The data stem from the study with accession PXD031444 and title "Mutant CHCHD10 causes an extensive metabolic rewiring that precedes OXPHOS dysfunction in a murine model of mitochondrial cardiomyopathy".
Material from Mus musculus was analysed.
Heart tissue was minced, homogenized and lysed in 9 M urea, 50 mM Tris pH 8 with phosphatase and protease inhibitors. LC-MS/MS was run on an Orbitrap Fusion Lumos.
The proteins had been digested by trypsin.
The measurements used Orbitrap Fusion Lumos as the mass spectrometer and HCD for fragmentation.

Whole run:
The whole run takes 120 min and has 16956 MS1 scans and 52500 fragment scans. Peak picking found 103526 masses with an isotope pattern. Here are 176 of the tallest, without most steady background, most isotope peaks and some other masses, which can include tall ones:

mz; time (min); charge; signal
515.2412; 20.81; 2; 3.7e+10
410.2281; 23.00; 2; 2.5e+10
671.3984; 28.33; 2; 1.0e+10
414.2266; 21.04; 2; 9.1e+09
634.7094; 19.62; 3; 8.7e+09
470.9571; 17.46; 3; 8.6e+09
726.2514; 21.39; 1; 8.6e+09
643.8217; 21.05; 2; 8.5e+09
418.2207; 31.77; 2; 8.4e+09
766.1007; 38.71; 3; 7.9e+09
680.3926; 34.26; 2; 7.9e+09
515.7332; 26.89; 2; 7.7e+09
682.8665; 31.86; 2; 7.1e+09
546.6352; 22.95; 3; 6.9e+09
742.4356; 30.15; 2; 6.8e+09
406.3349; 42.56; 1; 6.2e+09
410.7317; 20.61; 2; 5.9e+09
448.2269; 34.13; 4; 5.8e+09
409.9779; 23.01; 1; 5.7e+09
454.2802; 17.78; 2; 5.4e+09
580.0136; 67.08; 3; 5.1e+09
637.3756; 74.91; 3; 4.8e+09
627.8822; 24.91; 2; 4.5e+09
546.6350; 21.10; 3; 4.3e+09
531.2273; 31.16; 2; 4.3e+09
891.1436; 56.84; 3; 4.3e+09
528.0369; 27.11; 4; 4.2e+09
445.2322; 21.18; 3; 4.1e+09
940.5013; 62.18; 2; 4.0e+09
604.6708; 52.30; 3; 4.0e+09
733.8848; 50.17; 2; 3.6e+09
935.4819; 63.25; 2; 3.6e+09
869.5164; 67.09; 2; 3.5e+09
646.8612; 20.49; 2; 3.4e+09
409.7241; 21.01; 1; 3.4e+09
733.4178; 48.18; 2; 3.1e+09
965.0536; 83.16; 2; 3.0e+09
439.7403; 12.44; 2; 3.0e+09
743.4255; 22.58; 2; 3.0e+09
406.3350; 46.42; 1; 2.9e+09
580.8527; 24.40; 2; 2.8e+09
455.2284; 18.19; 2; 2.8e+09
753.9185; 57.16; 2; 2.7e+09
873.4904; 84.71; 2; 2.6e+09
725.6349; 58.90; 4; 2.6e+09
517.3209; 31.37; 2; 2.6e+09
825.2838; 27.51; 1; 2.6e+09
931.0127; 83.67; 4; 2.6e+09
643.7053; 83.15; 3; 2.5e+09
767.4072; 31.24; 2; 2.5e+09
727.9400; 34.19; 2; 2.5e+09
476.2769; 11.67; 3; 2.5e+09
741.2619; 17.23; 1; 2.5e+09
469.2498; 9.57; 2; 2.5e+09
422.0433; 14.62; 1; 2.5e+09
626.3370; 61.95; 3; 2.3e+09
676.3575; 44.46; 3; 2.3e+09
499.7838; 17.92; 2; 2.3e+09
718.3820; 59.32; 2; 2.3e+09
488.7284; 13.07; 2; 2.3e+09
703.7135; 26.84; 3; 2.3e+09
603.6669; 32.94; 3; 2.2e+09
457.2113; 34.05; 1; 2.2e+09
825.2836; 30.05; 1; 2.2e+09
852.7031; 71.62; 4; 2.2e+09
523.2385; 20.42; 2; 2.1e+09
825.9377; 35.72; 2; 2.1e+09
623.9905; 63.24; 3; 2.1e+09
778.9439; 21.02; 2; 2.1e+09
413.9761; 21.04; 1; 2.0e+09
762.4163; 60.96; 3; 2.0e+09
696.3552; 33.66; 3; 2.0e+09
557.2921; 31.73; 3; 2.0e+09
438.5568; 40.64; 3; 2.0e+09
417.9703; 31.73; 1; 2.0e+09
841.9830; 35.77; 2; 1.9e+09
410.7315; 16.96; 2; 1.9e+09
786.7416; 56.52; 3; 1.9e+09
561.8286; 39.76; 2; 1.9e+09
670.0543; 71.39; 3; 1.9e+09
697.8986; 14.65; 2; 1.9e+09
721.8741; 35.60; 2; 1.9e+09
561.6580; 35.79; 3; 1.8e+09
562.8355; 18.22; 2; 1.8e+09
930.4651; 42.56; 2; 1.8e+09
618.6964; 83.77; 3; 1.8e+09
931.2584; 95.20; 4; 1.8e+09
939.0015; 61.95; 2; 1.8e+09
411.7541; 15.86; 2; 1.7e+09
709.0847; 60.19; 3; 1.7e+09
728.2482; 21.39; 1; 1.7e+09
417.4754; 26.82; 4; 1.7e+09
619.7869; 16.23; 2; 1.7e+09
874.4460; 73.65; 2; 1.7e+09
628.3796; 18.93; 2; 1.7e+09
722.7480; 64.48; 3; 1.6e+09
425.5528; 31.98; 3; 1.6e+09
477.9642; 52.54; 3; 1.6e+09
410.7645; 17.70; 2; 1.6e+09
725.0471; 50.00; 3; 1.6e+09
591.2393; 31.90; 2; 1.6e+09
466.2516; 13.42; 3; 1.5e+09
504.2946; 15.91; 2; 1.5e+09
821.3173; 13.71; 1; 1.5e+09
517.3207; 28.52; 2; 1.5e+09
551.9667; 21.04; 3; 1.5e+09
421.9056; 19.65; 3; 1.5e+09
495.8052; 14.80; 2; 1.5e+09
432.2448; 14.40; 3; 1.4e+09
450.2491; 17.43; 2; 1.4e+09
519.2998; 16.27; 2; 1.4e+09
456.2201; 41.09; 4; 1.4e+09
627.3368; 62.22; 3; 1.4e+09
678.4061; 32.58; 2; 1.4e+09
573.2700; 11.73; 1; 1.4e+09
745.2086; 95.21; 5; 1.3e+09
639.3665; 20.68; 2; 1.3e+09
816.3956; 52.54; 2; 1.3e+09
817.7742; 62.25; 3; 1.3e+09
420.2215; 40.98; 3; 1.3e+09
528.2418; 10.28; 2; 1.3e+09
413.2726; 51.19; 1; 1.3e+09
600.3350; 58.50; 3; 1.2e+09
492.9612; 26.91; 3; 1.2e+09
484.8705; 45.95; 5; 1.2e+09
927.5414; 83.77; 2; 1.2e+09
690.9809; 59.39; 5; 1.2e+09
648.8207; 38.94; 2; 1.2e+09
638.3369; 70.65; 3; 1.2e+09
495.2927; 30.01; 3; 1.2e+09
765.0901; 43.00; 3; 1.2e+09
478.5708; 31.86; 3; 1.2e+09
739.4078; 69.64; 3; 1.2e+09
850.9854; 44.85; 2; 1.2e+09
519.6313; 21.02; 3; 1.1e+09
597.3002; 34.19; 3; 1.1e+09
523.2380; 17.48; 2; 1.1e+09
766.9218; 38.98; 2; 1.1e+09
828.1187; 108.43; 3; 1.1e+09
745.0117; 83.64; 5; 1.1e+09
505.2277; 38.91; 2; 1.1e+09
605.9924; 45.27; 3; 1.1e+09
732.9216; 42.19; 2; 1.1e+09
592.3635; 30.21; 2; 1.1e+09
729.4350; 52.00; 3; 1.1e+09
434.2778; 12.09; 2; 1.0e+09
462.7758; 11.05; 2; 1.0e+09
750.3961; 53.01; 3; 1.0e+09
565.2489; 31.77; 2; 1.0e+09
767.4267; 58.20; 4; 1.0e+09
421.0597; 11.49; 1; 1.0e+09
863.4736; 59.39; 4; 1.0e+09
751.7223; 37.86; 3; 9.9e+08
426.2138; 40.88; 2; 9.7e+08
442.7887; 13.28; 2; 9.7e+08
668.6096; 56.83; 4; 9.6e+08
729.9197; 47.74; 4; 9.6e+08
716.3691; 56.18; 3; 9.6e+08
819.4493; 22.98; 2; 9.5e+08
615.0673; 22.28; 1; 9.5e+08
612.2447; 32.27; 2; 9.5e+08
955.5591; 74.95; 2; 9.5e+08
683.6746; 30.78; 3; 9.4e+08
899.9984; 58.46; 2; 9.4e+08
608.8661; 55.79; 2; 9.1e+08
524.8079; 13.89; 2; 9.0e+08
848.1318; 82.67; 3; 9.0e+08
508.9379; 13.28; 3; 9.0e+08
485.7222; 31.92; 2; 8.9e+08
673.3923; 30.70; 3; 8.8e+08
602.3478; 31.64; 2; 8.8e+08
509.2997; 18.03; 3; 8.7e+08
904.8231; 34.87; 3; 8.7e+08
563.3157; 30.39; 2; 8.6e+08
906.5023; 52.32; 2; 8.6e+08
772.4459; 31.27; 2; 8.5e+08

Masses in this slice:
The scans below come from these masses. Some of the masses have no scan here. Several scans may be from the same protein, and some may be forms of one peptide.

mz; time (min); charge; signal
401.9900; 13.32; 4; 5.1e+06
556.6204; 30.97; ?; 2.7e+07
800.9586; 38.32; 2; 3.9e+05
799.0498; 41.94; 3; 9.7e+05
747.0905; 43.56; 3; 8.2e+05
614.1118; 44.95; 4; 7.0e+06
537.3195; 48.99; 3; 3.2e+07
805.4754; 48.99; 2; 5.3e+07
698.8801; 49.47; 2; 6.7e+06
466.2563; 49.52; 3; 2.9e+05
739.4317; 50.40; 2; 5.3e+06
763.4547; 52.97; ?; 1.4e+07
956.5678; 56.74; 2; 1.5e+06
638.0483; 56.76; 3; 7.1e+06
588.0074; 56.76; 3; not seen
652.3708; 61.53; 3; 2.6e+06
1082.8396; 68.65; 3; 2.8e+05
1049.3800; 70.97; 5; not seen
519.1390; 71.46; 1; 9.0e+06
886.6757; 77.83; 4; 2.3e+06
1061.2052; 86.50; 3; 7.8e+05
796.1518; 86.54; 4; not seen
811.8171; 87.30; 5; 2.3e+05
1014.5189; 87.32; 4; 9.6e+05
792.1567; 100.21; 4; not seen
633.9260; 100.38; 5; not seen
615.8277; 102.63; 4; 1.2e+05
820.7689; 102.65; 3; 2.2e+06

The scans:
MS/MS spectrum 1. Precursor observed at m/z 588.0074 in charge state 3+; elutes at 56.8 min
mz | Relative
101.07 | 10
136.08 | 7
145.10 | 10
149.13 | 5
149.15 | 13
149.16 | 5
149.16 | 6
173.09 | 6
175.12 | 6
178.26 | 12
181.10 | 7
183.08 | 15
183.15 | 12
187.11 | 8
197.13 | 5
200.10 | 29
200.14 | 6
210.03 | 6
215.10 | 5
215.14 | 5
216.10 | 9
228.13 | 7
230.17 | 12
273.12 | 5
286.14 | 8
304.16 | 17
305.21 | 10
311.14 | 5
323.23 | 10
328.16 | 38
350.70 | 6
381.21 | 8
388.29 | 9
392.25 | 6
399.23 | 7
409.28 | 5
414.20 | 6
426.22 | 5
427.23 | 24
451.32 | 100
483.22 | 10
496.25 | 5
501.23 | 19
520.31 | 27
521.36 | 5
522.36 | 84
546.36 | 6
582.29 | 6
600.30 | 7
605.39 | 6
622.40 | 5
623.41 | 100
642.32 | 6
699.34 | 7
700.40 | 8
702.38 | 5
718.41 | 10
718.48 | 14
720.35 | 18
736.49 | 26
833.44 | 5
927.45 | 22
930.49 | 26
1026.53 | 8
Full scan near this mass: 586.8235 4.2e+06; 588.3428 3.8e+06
Match: AQQVSQGLDVLTAK(+304.21) [secure]
Fragment annotation:
Imm-Q 101.07
TA-CO internal 145.10
TA internal 173.09
b2-NH3 183.08
VS internal 187.11
LT-H2O internal 197.13
b2 200.10
QV-CO internal 200.14
DV internal 215.10
LT internal 215.14
SQ internal 216.10
QV internal 228.13
SQG internal 273.12
GLD internal 286.14
tag ion 305.21
b3-NH3 311.14
b3 328.16
a4 399.23
y5-H2O^2 409.28
QGLD internal 414.20
b4 427.23
y1 451.32
y2 522.36
y3-H2O 605.39
y3 623.41
b6 642.32
b7 699.34
y4-H2O 718.48
y4 736.49
b9 927.45
b10 1026.53

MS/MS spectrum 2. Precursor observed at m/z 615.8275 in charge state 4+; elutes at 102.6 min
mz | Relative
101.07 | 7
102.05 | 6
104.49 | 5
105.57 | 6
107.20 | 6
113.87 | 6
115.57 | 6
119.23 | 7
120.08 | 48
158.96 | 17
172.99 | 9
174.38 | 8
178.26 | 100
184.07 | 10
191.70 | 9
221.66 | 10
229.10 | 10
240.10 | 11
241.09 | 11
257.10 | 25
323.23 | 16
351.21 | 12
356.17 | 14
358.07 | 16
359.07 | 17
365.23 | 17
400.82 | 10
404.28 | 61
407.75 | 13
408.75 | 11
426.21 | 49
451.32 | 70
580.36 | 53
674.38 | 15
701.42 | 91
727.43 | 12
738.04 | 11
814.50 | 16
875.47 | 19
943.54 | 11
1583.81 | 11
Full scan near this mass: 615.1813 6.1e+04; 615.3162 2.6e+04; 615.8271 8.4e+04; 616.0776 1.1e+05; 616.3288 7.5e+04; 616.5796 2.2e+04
Match: (+304.21)-VPAELEQIMDSDTFEK(+304.21) [probable]
Fragment annotation:
Imm-Q 101.07
Imm-E 102.05
Imm-F 120.08
b1 404.28
y1 451.32
y2 580.36
b4 701.42
y3 727.43
b5 814.50
b6 943.54

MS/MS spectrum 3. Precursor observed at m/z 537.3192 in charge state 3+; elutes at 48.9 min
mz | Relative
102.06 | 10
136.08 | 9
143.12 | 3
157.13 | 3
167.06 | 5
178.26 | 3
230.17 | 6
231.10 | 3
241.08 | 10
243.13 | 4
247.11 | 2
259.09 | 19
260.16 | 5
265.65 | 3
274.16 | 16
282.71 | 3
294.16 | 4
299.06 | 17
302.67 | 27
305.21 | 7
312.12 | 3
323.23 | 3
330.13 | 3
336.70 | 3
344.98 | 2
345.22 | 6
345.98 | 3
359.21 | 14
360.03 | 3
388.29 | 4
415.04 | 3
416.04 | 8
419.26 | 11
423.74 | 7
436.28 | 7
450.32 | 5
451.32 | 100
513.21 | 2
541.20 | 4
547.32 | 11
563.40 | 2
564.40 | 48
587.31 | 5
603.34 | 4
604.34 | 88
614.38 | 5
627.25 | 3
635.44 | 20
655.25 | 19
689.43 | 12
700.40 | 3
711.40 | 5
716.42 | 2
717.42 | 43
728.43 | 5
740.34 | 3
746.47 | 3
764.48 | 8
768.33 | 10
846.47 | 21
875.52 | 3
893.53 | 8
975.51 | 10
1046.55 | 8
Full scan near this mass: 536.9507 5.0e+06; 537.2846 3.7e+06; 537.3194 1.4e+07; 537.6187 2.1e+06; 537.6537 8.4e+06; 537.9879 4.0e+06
Match: (+304.21)-NQGIEEALK(+304.21) [secure]
Fragment annotation:
Imm-E 102.06
EE-CO internal 231.10
EE-H2O internal 241.08
IE internal 243.13
EE internal 259.09
y2^2 282.71
tag ion 305.21
EEA-H2O internal 312.12
EEA internal 330.13
b1 419.26
y1 451.32
b2 547.32
y2 564.40
b3-NH3 587.31
b3 604.34
y3 635.44
a4 689.43
b4-NH3 700.40
b4 717.42
y4-H2O 746.47
y4 764.48
b5 846.47
y5-H2O 875.52
y5 893.53
b6 975.51
b7 1046.55

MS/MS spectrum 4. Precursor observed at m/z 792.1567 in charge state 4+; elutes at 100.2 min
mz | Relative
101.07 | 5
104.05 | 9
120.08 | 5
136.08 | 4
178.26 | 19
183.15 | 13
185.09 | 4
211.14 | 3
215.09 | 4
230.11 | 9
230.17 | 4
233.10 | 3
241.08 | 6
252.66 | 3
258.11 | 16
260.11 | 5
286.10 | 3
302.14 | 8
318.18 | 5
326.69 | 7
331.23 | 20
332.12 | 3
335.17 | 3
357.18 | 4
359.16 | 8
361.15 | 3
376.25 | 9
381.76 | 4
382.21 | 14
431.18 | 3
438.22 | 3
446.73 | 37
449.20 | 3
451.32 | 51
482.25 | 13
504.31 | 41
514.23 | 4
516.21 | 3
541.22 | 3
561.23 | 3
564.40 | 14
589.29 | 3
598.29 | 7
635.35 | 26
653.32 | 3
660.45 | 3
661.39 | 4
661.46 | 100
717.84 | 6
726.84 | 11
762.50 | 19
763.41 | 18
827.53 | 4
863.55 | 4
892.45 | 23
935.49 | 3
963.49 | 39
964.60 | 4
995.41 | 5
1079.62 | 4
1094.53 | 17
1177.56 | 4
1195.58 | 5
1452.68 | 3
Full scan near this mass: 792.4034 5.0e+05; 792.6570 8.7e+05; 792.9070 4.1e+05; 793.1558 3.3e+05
Match: (+304.21)-AQMQEAMTQEVSDVFSDTTTPIK(+304.21) [secure]
Fragment annotation:
Imm-Q 101.07
Imm-M 104.05
Imm-F 120.08
PI-CO internal 183.15
PI internal 211.14
MT-H2O internal 215.09
TQ internal 230.11
MT internal 233.10
QE internal 258.11
QM internal 260.11
VSD internal 302.14
y3^2 331.23
EAM internal 332.12
QEV internal 357.18
TQE internal 359.16
MTQ internal 361.15
b1 376.25
y4^2 381.76
EVSD internal 431.18
SDVF internal 449.20
y1 451.32
b2 504.31
y2 564.40
b3 635.35
y3 661.46
y4 762.50
b4 763.41
y5 863.55
b5 892.45
a6 935.49
b6 963.49
y6 964.60
y7 1079.62
b7 1094.53
b8-H2O 1177.56
b8 1195.58
b10 1452.68

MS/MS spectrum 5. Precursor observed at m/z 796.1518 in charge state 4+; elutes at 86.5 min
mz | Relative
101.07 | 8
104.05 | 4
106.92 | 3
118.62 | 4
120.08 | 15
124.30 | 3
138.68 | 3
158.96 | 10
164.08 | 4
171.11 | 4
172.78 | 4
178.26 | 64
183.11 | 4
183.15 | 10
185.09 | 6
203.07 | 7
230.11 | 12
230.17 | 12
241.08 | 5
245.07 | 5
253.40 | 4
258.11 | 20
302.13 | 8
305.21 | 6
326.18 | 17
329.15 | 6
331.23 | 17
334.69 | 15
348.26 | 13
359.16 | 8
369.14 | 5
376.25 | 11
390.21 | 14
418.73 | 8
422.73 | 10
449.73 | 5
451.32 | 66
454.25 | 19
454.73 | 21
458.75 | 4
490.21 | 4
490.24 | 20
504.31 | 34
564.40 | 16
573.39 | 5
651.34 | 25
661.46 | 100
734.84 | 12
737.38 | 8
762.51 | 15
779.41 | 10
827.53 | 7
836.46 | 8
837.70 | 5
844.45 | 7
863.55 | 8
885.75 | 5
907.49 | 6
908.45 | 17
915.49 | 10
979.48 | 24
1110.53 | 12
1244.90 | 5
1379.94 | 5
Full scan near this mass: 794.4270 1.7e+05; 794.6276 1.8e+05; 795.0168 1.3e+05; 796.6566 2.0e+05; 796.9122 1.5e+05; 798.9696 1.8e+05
Relative to scan 4, this peptide measures about 15.98 Da heavier. Recurring here: scan 4's b1, b2, y1, y2, y3, y3^2, y4 and y5. Moved by the same mass: scan 4's b3 to 651.34, b4 to 779.41, b5 to 908.45, b6 to 979.48, b7 to 1110.53.
Match: (+304.21)-AQM(+15.99)QEAMTQEVSDVFSDTTTPIK(+304.21) [secure]
Fragment annotation:
Imm-Q 101.07
Imm-M 104.05
Imm-F 120.08
SD internal 203.07
TQ internal 230.11
QE internal 258.11
VSD internal 302.13
tag ion 305.21
QEA internal 329.15
y3^2 331.23
a1 348.26
TQE internal 359.16
b1 376.25
y1 451.32
b2 504.31
y2 564.40
b3 651.34
y3 661.46
y4 762.51
b4 779.41
b5-CH4SO 844.45
y5 863.55
b5 908.45
b6-CH4SO 915.49
b6 979.48
b7 1110.53

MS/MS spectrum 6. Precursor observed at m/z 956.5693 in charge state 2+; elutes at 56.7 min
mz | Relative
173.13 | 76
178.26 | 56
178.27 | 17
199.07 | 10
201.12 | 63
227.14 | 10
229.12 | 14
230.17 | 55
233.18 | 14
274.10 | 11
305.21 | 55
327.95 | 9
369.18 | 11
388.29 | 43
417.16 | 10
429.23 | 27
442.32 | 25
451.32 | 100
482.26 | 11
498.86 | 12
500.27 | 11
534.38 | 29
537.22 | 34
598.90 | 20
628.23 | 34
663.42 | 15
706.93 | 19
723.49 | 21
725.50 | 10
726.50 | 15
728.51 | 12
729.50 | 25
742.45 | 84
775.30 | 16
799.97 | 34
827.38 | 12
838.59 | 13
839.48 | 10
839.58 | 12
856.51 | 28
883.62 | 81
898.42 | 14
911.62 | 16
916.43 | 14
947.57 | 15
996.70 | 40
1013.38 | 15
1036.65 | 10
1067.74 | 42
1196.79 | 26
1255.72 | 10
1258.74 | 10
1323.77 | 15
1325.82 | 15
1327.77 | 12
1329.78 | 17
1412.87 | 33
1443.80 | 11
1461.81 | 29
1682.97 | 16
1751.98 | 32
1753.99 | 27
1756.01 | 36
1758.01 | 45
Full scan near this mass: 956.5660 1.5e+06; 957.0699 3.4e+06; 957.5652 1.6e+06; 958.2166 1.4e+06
Match: SLLDASEEAIK(+304.21)K(+304.21) [secure]
Fragment annotation:
a2 173.13
b2 201.12
LD internal 229.12
DAS internal 274.10
tag ion 305.21
ASEE internal 417.16
b4 429.23
y1 451.32
b5-H2O 482.26
b5 500.27
y6^2 663.42
y7^2 706.93
y8^2 742.45
y9^2 799.97
b8-H2O 827.38
y10^2 856.51
y2 883.62
b9-H2O 898.42
b9 916.43
precursor-H2O^2 947.57
y3 996.70
y4 1067.74
y5 1196.79
y6 1325.82
y7 1412.87
b11-H2O 1443.80
b11 1461.81

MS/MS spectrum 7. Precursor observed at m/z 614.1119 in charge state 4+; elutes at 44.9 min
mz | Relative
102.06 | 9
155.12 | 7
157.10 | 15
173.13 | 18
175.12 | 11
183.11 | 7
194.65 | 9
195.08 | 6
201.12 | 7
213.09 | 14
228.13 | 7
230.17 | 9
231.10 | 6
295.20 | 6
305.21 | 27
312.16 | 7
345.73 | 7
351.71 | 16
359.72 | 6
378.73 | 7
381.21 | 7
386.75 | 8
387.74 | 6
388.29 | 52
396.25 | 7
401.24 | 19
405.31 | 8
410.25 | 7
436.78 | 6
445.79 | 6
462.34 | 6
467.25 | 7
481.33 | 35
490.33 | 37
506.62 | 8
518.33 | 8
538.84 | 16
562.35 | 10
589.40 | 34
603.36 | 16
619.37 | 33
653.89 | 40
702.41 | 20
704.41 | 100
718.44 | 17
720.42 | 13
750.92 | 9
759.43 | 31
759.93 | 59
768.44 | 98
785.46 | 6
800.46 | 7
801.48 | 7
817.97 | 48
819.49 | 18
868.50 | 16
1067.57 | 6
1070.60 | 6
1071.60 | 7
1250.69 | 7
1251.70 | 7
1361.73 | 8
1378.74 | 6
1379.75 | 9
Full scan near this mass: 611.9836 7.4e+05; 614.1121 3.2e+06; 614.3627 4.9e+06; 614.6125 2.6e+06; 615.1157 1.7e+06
Match: VGK(+304.21)ETVQTTEDQILK(+304.21)R [secure]
Fragment annotation:
Imm-E 102.06
b2 157.10
TV-CO internal 173.13
y1 175.12
TV-H2O internal 183.11
TV internal 201.12
ET-H2O internal 213.09
VQ internal 228.13
ET internal 231.10
b3^2 295.20
tag ion 305.21
b4^2 359.72
b5-H2O^2 401.24
b5^2 410.25
GK(+304.21)-CO internal 462.34
y5^2 481.33
GK(+304.21) internal 490.33
y6^2 538.84
K(+304.21)E internal 562.35
b3 589.40
y7^2 603.36
GK(+304.21)E internal 619.37
y8^2 653.89
y9^2 704.41
b4 718.44
GK(+304.21)ET internal 720.42
y10-H2O^2 759.43
y10-NH3^2 759.93
y10^2 768.44
y15^3 785.46
b5-H2O 801.48
y11^2 817.97
b5 819.49
y12^2 868.50

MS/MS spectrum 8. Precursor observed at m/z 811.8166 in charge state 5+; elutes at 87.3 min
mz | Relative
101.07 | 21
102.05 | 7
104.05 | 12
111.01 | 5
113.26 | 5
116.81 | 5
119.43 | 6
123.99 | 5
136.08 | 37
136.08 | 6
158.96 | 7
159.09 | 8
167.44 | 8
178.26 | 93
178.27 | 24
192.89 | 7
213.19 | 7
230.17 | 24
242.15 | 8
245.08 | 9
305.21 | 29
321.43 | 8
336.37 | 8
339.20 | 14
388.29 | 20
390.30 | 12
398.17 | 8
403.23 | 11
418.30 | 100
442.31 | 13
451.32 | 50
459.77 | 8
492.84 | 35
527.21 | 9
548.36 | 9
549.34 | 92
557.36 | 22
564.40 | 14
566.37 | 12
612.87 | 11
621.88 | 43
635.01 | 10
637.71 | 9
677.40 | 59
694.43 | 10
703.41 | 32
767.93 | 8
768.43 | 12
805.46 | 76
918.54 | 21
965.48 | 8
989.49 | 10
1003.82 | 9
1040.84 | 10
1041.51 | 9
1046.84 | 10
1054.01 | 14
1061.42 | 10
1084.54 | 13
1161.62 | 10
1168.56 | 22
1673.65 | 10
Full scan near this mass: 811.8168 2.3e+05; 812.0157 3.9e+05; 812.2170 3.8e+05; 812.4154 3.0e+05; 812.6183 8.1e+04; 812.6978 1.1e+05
Match: (+304.21)-LMQQLQDLEEC(+57.02)REELDADEYEETK(+304.21)K(+304.21) [secure]
Fragment annotation:
Imm-Q 101.07
Imm-E 102.05
Imm-M 104.05
Imm-Y 136.08
QL internal 242.15
DE internal 245.08
tag ion 305.21
a1 390.30
b1 418.30
y2^2 442.31
y1 451.32
y3^2 492.84
y4-H2O^2 548.36
b2 549.34
y4^2 557.36
y5-H2O^2 612.87
y5^2 621.88
b3 677.40
y6^2 703.41
y7^2 767.93
y7^2+i 768.43
b4 805.46
b5 918.54
y18^3 965.48
b13^2 989.49
y19^3 1003.82
b14^2 1054.01
b7 1161.62

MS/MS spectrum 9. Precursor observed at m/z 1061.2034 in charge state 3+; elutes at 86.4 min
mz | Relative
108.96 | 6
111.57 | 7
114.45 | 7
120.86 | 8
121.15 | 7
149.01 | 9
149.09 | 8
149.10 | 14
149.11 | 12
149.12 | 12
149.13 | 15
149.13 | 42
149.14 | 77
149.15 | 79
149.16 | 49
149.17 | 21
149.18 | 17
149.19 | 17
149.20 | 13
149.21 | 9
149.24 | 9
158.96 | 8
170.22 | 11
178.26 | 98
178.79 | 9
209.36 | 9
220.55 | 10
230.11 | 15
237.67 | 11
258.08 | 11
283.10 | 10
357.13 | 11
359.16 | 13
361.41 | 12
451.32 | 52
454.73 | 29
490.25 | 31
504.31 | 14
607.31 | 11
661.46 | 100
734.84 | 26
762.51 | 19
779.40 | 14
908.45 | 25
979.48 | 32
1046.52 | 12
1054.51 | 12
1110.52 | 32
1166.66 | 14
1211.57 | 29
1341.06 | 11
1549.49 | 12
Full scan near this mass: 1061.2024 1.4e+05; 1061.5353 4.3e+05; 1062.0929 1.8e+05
Same neutral mass as scan 5, in a different charge state and at about the same time. Shared peaks include scan 5's b2, b4, b5, b6, b7, y1, y3 and y4.
Match: (+304.21)-AQM(+15.99)QEAMTQEVSDVFSDTTTPIK(+304.21) [probable]
Fragment annotation:
TQE internal 359.16
y1 451.32
b2 504.31
y3 661.46
y4 762.51
b4 779.40
b5 908.45
b6 979.48
b7-CH4SO 1046.52
b7 1110.52
y8 1166.66
b8 1211.57

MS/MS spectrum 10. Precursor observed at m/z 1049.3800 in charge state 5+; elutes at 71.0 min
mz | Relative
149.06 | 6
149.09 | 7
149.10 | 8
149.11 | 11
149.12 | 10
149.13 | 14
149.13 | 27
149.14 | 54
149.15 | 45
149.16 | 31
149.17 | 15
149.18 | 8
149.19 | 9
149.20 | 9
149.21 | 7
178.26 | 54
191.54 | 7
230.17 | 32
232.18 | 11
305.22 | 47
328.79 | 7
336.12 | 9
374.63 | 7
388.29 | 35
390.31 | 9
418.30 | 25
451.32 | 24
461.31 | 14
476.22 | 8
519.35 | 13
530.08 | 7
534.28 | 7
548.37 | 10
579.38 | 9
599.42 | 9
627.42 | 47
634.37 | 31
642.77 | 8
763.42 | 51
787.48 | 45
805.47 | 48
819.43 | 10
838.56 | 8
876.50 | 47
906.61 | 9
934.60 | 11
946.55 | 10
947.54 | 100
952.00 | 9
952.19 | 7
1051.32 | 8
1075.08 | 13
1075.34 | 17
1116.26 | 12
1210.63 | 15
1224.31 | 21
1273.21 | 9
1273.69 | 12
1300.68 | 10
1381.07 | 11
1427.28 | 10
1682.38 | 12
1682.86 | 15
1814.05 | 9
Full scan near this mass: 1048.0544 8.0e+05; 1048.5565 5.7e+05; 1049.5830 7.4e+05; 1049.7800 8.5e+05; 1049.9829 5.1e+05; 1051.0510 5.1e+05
Match: (+304.21)-LTDELAPPK(+304.21)PPLPEGEVPPPRPPPPEEK(+304.21)DEEFPEQK(+304.21) [probable]
Fragment annotation:
tag ion 305.22
a1 390.31
b1 418.30
y1 451.32
b2 519.35
y2 579.38
PPK(+304.21) internal 627.42
b3 634.37
b4 763.42
b9^2 787.48
y4 805.47
b5 876.50
PPK(+304.21)PPL internal 934.60
b6 947.54
y7 1210.63

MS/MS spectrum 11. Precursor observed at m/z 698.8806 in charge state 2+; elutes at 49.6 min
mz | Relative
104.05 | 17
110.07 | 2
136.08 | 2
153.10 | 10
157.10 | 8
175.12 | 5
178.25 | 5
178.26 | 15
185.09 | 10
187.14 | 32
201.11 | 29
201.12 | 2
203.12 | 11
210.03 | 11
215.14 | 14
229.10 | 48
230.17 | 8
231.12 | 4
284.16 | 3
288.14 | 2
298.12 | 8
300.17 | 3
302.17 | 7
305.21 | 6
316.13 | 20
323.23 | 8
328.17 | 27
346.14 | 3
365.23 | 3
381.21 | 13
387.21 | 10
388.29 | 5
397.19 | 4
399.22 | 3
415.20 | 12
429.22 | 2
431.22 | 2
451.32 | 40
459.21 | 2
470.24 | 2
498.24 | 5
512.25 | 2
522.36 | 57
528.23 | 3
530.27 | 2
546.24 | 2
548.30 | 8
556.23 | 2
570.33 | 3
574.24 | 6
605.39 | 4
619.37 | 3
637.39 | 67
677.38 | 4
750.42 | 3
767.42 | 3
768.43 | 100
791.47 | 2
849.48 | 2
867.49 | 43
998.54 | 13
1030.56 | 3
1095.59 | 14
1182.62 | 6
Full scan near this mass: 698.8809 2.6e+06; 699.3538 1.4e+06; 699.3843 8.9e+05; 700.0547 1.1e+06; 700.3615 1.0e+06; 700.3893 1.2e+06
Match: TISPMVMDAK(+304.21) [secure]
Fragment annotation:
Imm-M 104.05
SP-CO internal 157.10
SP internal 185.09
a2 187.14
PM-CO internal 201.11
IS internal 201.12
MV-CO internal 203.12
b2 215.14
PM internal 229.10
MV internal 231.12
b3-H2O 284.16
SPM-H2O internal 298.12
b3 302.17
tag ion 305.21
SPM internal 316.13
PMV internal 328.17
VMD internal 346.14
b4-H2O 381.21
b4 399.22
SPMV internal 415.20
ISPM internal 429.22
y1 451.32
PMVM internal 459.21
b5-H2O 512.25
y2 522.36
b5 530.27
y7^2 548.30
PMVMD internal 574.24
y3-H2O 619.37
y3 637.39
y4-H2O 750.42
y4 768.43
y5-H2O 849.48
y5 867.49
y6 998.54
y7 1095.59
y8 1182.62

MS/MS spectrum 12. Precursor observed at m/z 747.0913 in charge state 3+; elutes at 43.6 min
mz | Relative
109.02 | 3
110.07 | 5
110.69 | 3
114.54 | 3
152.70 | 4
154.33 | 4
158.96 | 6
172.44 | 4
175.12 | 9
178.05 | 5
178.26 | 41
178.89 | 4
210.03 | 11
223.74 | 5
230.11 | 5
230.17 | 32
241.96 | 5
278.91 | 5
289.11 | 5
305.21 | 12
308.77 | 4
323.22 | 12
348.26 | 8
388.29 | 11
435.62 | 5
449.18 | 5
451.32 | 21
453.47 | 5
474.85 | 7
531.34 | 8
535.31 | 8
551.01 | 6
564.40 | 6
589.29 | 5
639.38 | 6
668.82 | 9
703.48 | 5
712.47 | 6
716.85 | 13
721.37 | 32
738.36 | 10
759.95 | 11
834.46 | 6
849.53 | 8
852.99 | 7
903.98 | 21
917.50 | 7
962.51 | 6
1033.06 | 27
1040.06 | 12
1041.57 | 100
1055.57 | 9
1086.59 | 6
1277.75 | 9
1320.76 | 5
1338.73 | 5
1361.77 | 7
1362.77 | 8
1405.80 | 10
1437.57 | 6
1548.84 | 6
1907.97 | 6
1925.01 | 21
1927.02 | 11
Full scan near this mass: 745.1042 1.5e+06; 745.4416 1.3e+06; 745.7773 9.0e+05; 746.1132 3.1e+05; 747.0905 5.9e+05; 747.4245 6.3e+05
Match: (+304.21)-TEADLQSENQVLRK(+304.21) [secure]
Fragment annotation:
tag ion 305.21
y1 451.32
y6^2 531.34
b2 535.31
y8^2 639.38
y3-NH3 703.48
b4 721.37
y10^2 759.95
b5 834.46
y12^2 852.99
y13^2 917.50
b6 962.51
y8 1277.75
y9 1405.80

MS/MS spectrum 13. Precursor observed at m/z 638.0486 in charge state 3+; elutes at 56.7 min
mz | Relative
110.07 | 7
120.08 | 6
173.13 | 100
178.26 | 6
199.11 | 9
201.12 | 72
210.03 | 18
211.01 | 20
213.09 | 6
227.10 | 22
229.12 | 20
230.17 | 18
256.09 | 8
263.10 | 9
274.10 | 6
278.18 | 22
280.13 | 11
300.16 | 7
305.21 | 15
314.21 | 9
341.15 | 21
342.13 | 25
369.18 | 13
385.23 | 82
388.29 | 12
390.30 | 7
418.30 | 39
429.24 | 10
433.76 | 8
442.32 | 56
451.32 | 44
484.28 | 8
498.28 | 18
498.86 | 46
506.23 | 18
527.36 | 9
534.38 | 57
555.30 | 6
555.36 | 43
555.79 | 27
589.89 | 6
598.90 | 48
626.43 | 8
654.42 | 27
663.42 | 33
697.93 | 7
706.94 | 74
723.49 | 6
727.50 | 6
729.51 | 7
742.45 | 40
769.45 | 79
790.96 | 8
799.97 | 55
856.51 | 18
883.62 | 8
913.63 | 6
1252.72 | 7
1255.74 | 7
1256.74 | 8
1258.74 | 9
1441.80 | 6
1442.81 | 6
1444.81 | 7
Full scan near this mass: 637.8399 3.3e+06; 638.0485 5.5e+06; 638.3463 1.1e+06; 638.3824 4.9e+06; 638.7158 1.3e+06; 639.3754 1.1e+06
The same neutral mass as scan 6, at another charge and at about the same time. Shared peaks include scan 6's b4, y1, y2, y6^2, y7^2, y8^2, y9^2 and y10^2.
Match: SLLDASEEAIK(+304.21)K(+304.21) [secure]
Fragment annotation:
a2 173.13
b2 201.12
LD internal 229.12
DAS-H2O internal 256.09
DAS internal 274.10
LDA internal 300.16
tag ion 305.21
b3 314.21
b4 429.24
y2^2 442.32
y1 451.32
y3^2 498.86
y4^2 534.38
y5-H2O^2 589.89
y5^2 598.90
y6^2 663.42
y7-H2O^2 697.93
y7^2 706.94
y8^2 742.45
y9-H2O^2 790.96
y9^2 799.97
y10^2 856.51
y2 883.62

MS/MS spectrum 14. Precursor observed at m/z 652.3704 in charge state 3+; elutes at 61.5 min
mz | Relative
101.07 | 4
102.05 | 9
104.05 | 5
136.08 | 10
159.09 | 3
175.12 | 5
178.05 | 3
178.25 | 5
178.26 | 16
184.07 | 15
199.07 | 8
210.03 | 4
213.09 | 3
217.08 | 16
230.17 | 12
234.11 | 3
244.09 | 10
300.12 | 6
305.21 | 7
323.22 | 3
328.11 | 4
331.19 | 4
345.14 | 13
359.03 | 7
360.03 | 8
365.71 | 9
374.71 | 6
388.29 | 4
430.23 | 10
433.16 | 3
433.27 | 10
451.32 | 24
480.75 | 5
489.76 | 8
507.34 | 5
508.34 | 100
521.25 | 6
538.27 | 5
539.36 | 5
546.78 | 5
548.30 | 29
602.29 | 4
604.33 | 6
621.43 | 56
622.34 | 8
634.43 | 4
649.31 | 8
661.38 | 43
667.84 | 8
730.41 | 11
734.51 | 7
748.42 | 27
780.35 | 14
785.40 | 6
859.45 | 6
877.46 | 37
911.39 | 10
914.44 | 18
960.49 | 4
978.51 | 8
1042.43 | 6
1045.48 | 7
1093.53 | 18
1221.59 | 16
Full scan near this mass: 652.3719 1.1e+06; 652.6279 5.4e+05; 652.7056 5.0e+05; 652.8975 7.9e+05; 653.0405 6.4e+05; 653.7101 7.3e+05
Match: (+304.21)-QDLSETDQLLGK(+304.21) [secure]
Fragment annotation:
Imm-Q 101.07
Imm-E 102.05
SE-H2O internal 199.07
SE internal 217.08
DQ internal 244.09
tag ion 305.21
TDQ internal 345.14
SETD internal 433.16
b1 433.27
y1 451.32
y2 508.34
b2 548.30
y3 621.43
b3 661.38
b4-H2O 730.41
y4 734.51
b4 748.42
b5-H2O 859.45
b5 877.46
b6-H2O 960.49
b6 978.51
b7 1093.53
b8 1221.59

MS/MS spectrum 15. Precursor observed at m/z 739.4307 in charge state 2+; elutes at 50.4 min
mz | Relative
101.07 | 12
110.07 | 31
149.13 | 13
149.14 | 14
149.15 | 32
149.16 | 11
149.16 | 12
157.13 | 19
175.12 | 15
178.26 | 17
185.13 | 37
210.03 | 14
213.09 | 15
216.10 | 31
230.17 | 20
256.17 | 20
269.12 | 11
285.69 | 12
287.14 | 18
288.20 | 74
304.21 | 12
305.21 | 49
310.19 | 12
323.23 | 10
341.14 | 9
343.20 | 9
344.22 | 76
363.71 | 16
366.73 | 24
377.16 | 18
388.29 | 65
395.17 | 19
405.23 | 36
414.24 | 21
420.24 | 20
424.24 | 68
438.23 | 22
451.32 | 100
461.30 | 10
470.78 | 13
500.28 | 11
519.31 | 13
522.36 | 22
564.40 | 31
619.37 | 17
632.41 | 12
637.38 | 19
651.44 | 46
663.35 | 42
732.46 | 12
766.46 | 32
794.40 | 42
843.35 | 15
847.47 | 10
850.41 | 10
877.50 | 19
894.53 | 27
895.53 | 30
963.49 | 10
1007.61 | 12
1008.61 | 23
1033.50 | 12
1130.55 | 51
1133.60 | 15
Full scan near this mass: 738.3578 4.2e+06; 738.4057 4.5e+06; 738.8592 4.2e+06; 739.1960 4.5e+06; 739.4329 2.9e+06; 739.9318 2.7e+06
Match: ALASQLQDSLK(+304.21) [secure]
Fragment annotation:
Imm-Q 101.07
a2 157.13
b2 185.13
b3 256.17
ASQ-H2O internal 269.12
ASQ internal 287.14
tag ion 305.21
b4 343.20
y1 451.32
y2 564.40
y3 651.44
y4 766.46
y5-NH3 877.50
y5 894.53
y5+i 895.53
y6 1007.61

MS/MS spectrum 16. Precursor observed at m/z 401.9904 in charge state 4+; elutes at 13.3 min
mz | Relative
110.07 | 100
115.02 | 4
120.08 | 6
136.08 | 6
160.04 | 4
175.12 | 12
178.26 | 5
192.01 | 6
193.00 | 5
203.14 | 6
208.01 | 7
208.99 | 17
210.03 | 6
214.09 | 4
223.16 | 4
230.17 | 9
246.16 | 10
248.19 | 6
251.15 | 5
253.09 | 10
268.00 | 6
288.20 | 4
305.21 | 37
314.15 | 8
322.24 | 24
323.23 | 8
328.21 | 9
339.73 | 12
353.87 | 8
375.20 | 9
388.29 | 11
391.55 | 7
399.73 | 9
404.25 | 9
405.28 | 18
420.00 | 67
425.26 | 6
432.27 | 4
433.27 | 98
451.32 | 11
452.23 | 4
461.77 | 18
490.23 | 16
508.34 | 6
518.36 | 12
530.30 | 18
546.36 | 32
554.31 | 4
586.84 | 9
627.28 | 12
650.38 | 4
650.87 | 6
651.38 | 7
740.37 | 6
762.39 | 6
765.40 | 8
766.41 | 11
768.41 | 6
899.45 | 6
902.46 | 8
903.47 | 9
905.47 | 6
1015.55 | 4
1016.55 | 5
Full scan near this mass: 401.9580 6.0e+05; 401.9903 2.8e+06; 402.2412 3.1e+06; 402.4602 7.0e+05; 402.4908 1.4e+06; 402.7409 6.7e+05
Match: (+304.21)-QLHDEARK(+304.21) [secure]
Fragment annotation:
Imm-H 110.07
y2^3 203.14
LH-CO internal 223.16
LH internal 251.15
HD internal 253.09
tag ion 305.21
y3^2 339.73
y6^3 353.87
b4^2 399.73
y4^2 404.25
a1 405.28
b1 433.27
y1 451.32
y5^2 461.77
a2 518.36
y6^2 530.30
b2 546.36
y7^2 586.84

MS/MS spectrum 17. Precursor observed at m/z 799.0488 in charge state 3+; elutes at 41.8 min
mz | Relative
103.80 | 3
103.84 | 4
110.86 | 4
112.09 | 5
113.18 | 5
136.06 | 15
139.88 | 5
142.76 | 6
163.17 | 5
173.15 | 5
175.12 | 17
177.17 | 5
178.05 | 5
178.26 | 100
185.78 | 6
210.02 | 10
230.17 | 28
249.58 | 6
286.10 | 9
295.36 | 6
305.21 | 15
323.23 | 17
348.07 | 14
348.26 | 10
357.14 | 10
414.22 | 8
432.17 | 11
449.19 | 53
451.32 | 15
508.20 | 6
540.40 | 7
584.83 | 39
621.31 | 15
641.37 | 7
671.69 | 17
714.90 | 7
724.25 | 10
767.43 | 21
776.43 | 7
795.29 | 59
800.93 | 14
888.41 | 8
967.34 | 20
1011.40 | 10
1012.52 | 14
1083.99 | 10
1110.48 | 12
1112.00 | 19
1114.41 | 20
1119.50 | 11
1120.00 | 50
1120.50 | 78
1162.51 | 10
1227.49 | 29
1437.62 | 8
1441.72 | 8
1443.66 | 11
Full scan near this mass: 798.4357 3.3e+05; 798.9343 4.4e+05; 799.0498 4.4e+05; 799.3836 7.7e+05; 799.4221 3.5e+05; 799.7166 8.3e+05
Match: (+304.21)-NSDK(+304.21)DIFGDAC(+57.02)DNC(+57.02)R [secure]
Fragment annotation:
Imm-R-NH3 112.09
y1 175.12
tag ion 305.21
y3-NH3 432.17
y3 449.19
b5^2 584.83
b3 621.31
b6^2 641.37
b7^2 714.90
y5 724.25
y6 795.29
b9^2 800.93
y8 967.34
y9 1114.41
y10 1227.49

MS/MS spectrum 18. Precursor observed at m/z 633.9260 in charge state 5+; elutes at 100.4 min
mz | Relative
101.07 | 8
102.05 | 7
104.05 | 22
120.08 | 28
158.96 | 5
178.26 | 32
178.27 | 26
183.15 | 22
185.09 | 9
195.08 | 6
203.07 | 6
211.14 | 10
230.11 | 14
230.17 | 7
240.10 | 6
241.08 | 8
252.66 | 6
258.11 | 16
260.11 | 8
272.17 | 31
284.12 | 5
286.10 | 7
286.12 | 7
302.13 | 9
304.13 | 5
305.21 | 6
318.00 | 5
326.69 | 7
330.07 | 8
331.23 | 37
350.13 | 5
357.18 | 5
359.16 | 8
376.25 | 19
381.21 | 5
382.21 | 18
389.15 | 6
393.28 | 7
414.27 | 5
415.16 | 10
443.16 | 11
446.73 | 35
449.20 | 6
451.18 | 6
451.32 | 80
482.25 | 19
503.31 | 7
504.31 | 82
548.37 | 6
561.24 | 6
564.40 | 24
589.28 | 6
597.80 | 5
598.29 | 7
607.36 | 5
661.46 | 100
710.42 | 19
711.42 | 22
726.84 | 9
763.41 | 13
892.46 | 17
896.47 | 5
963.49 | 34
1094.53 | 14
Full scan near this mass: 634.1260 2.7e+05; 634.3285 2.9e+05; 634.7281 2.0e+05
Same neutral mass as scan 4, at another charge and at about the same time. Shared peaks include that scan's b4, b5, b6, b7, y1, y2, y3 and y3^2.
Match: (+304.21)-AQMQEAMTQEVSDVFSDTTTPIK(+304.21) [probable]
Fragment annotation:
Imm-Q 101.07
Imm-E 102.05
Imm-M 104.05
Imm-F 120.08
PI-CO internal 183.15
SD internal 203.07
PI internal 211.14
TQ internal 230.11
QE-H2O internal 240.10
QE internal 258.11
QM internal 260.11
VSD-H2O internal 284.12
AMT-H2O internal 286.12
VSD internal 302.13
AMT internal 304.13
tag ion 305.21
y3^2 331.23
FSD internal 350.13
QEV internal 357.18
TQE internal 359.16
b1 376.25
MQE internal 389.15
SDVF internal 449.20
FSDT internal 451.18
y1 451.32
b2 504.31
y2 564.40
a3 607.36
y3 661.46
b4 763.41
b5 892.46
b6 963.49
b7 1094.53

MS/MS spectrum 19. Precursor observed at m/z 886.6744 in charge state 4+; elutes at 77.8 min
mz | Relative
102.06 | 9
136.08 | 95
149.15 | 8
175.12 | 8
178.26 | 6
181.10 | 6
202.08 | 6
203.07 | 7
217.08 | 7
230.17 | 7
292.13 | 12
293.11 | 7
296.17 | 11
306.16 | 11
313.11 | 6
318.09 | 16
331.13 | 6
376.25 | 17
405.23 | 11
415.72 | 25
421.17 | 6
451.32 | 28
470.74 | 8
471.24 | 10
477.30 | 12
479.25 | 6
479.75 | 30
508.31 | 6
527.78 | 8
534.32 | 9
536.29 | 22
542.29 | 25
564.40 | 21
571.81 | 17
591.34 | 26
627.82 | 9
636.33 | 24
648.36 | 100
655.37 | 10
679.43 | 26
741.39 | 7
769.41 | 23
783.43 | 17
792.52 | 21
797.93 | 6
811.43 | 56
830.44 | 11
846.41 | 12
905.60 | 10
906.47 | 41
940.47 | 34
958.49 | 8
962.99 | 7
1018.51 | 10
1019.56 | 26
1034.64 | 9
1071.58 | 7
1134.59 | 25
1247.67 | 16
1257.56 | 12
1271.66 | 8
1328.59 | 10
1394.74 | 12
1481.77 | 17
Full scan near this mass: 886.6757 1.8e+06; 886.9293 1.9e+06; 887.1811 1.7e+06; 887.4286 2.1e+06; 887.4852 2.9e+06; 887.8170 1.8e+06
Match: (+304.21)-ATGGGYESDDAYQNSELSFLDIHNIHVMR [secure]
Fragment annotation:
Imm-E 102.06
Imm-Y 136.08
y1 175.12
NS internal 202.08
SD internal 203.07
ES internal 217.08
YQ internal 292.13
YE internal 293.11
y2 306.16
NSE-H2O internal 313.11
SDD internal 318.09
NSE internal 331.13
b1 376.25
y3 405.23
b2 477.30
b3 534.32
y4 542.29
b4 591.34
b5 648.36
y5 655.37
y12^2 741.39
y6 769.41
a6 783.43
y13^2 797.93
b6 811.43
y7 906.47
b7 940.47
y16^2 962.99
y17-NH3^2 1018.51
y8 1019.56
y9 1134.59
y10 1247.67
b10 1257.56
b11 1328.59
y11 1394.74
y12 1481.77

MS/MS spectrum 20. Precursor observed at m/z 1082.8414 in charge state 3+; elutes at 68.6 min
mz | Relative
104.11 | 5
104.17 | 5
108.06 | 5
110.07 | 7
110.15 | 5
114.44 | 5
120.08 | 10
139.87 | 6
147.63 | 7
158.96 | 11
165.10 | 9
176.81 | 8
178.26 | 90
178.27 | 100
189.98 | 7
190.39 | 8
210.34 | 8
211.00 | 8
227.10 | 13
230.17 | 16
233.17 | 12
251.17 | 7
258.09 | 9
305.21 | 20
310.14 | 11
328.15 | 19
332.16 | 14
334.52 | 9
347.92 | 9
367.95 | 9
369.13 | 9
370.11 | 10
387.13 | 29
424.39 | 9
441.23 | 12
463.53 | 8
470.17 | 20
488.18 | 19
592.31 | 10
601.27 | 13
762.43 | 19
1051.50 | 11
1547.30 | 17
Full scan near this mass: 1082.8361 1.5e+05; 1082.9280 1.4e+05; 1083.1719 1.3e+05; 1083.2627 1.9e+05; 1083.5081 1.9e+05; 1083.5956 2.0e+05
Match: unknown

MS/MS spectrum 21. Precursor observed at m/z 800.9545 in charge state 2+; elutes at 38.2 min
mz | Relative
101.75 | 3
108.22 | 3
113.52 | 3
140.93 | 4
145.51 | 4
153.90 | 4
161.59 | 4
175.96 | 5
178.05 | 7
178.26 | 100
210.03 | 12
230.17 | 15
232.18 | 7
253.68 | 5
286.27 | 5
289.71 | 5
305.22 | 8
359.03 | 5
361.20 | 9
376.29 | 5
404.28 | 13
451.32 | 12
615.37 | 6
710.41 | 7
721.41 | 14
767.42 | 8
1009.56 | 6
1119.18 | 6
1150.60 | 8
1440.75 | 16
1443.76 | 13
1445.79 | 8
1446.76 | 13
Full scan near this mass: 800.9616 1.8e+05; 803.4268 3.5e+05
Match: (+304.21)-VSTELGSGDK(+304.21) [secure]
Fragment annotation:
tag ion 305.22
a1 376.29
b1 404.28
y1 451.32
y4 710.41
b4 721.41
y5 767.42
y7 1009.56
b9 1150.60

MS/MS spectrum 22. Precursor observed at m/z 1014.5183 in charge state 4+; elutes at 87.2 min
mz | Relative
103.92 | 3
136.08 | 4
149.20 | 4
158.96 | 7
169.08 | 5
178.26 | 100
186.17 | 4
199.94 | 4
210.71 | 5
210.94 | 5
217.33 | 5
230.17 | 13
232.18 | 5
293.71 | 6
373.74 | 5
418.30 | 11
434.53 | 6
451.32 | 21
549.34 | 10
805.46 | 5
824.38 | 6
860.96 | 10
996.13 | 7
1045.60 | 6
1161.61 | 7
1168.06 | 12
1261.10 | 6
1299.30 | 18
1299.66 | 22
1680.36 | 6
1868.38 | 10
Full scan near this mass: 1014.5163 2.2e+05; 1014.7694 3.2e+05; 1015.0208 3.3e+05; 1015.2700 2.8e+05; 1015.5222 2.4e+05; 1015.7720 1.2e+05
The same neutral mass as scan 8, in a different charge state and at about the same time. Recurring here: scan 8's b1, b2, b4 and y1.
Match: (+304.21)-LMQQLQDLEEC(+57.02)REELDADEYEETK(+304.21)K(+304.21) [probable]
Fragment annotation:
Imm-Y 136.08
b1 418.30
y1 451.32
b2 549.34
b4 805.46
y9^2 860.96
b16^2 1168.06
b18^2 1261.10

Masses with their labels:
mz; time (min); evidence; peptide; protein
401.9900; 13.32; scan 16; (+304.21)-QLHDEARK(+304.21); Vcl
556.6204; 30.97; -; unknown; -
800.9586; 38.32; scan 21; (+304.21)-VSTELGSGDK(+304.21); Lzic
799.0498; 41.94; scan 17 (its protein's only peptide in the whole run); (+304.21)-NSDK(+304.21)DIFGDAC(+57.02)DNC(+57.02)R; Thbs4 (rests on one peptide)
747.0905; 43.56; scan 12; (+304.21)-TEADLQSENQVLRK(+304.21); Mical1
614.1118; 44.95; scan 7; VGK(+304.21)ETVQTTEDQILK(+304.21)R; Vcl
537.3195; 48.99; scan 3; (+304.21)-NQGIEEALK(+304.21); Vcl
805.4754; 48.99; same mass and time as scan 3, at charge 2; (+304.21)-NQGIEEALK(+304.21); Vcl
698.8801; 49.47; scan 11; TISPMVMDAK(+304.21); Vcl
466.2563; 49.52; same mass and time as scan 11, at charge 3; TISPMVMDAK(+304.21); Vcl
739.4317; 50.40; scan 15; ALASQLQDSLK(+304.21); Vcl
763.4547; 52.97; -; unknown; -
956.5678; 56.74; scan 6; SLLDASEEAIK(+304.21)K(+304.21); Vcl
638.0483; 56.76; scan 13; SLLDASEEAIK(+304.21)K(+304.21); Vcl
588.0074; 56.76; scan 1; AQQVSQGLDVLTAK(+304.21); Vcl
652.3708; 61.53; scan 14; (+304.21)-QDLSETDQLLGK(+304.21); Mical1
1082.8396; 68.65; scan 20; unknown; -
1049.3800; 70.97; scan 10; (+304.21)-LTDELAPPK(+304.21)PPLPEGEVPPPRPPPPEEK(+304.21)DEEFPEQK(+304.21); Vcl
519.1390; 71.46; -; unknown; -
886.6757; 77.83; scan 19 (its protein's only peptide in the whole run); (+304.21)-ATGGGYESDDAYQNSELSFLDIHNIHVMR; Mtm1 (rests on one peptide)
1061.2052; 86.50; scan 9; (+304.21)-AQM(+15.99)QEAMTQEVSDVFSDTTTPIK(+304.21); Vcl
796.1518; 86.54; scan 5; (+304.21)-AQM(+15.99)QEAMTQEVSDVFSDTTTPIK(+304.21); Vcl
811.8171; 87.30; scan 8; (+304.21)-LMQQLQDLEEC(+57.02)REELDADEYEETK(+304.21)K(+304.21); Lzic
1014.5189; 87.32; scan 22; (+304.21)-LMQQLQDLEEC(+57.02)REELDADEYEETK(+304.21)K(+304.21); Lzic
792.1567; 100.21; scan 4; (+304.21)-AQMQEAMTQEVSDVFSDTTTPIK(+304.21); Vcl
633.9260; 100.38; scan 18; (+304.21)-AQMQEAMTQEVSDVFSDTTTPIK(+304.21); Vcl
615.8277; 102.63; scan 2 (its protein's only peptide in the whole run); (+304.21)-VPAELEQIMDSDTFEK(+304.21); Zmpste24 (rests on one peptide)
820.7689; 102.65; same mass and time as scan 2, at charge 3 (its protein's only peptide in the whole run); (+304.21)-VPAELEQIMDSDTFEK(+304.21); Zmpste24 (rests on one peptide)

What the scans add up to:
- Scans 1, 3, 4, 5, 6, 7, 9, 10, 11, 13, 15, 16 and 18: 9 peptides of Vinculin (Vcl, Q64727). These scans cover residues 57-72, 220-228, 353-366, 571-581, 585-607, 721-732, 793-802, 854-889 and 904-911 of its 1066 residues.
- Scans 8, 21 and 22: 2 peptides of Protein LZIC (Lzic, Q8K3C3). These scans cover residues 23-47 and 167-176 of its 190 residues.
- Scans 12 and 14: 2 peptides of [F-actin]-monooxygenase MICAL1 (Mical1, Q8VDP3). These scans cover residues 311-322 and 1010-1023 of its 1048 residues.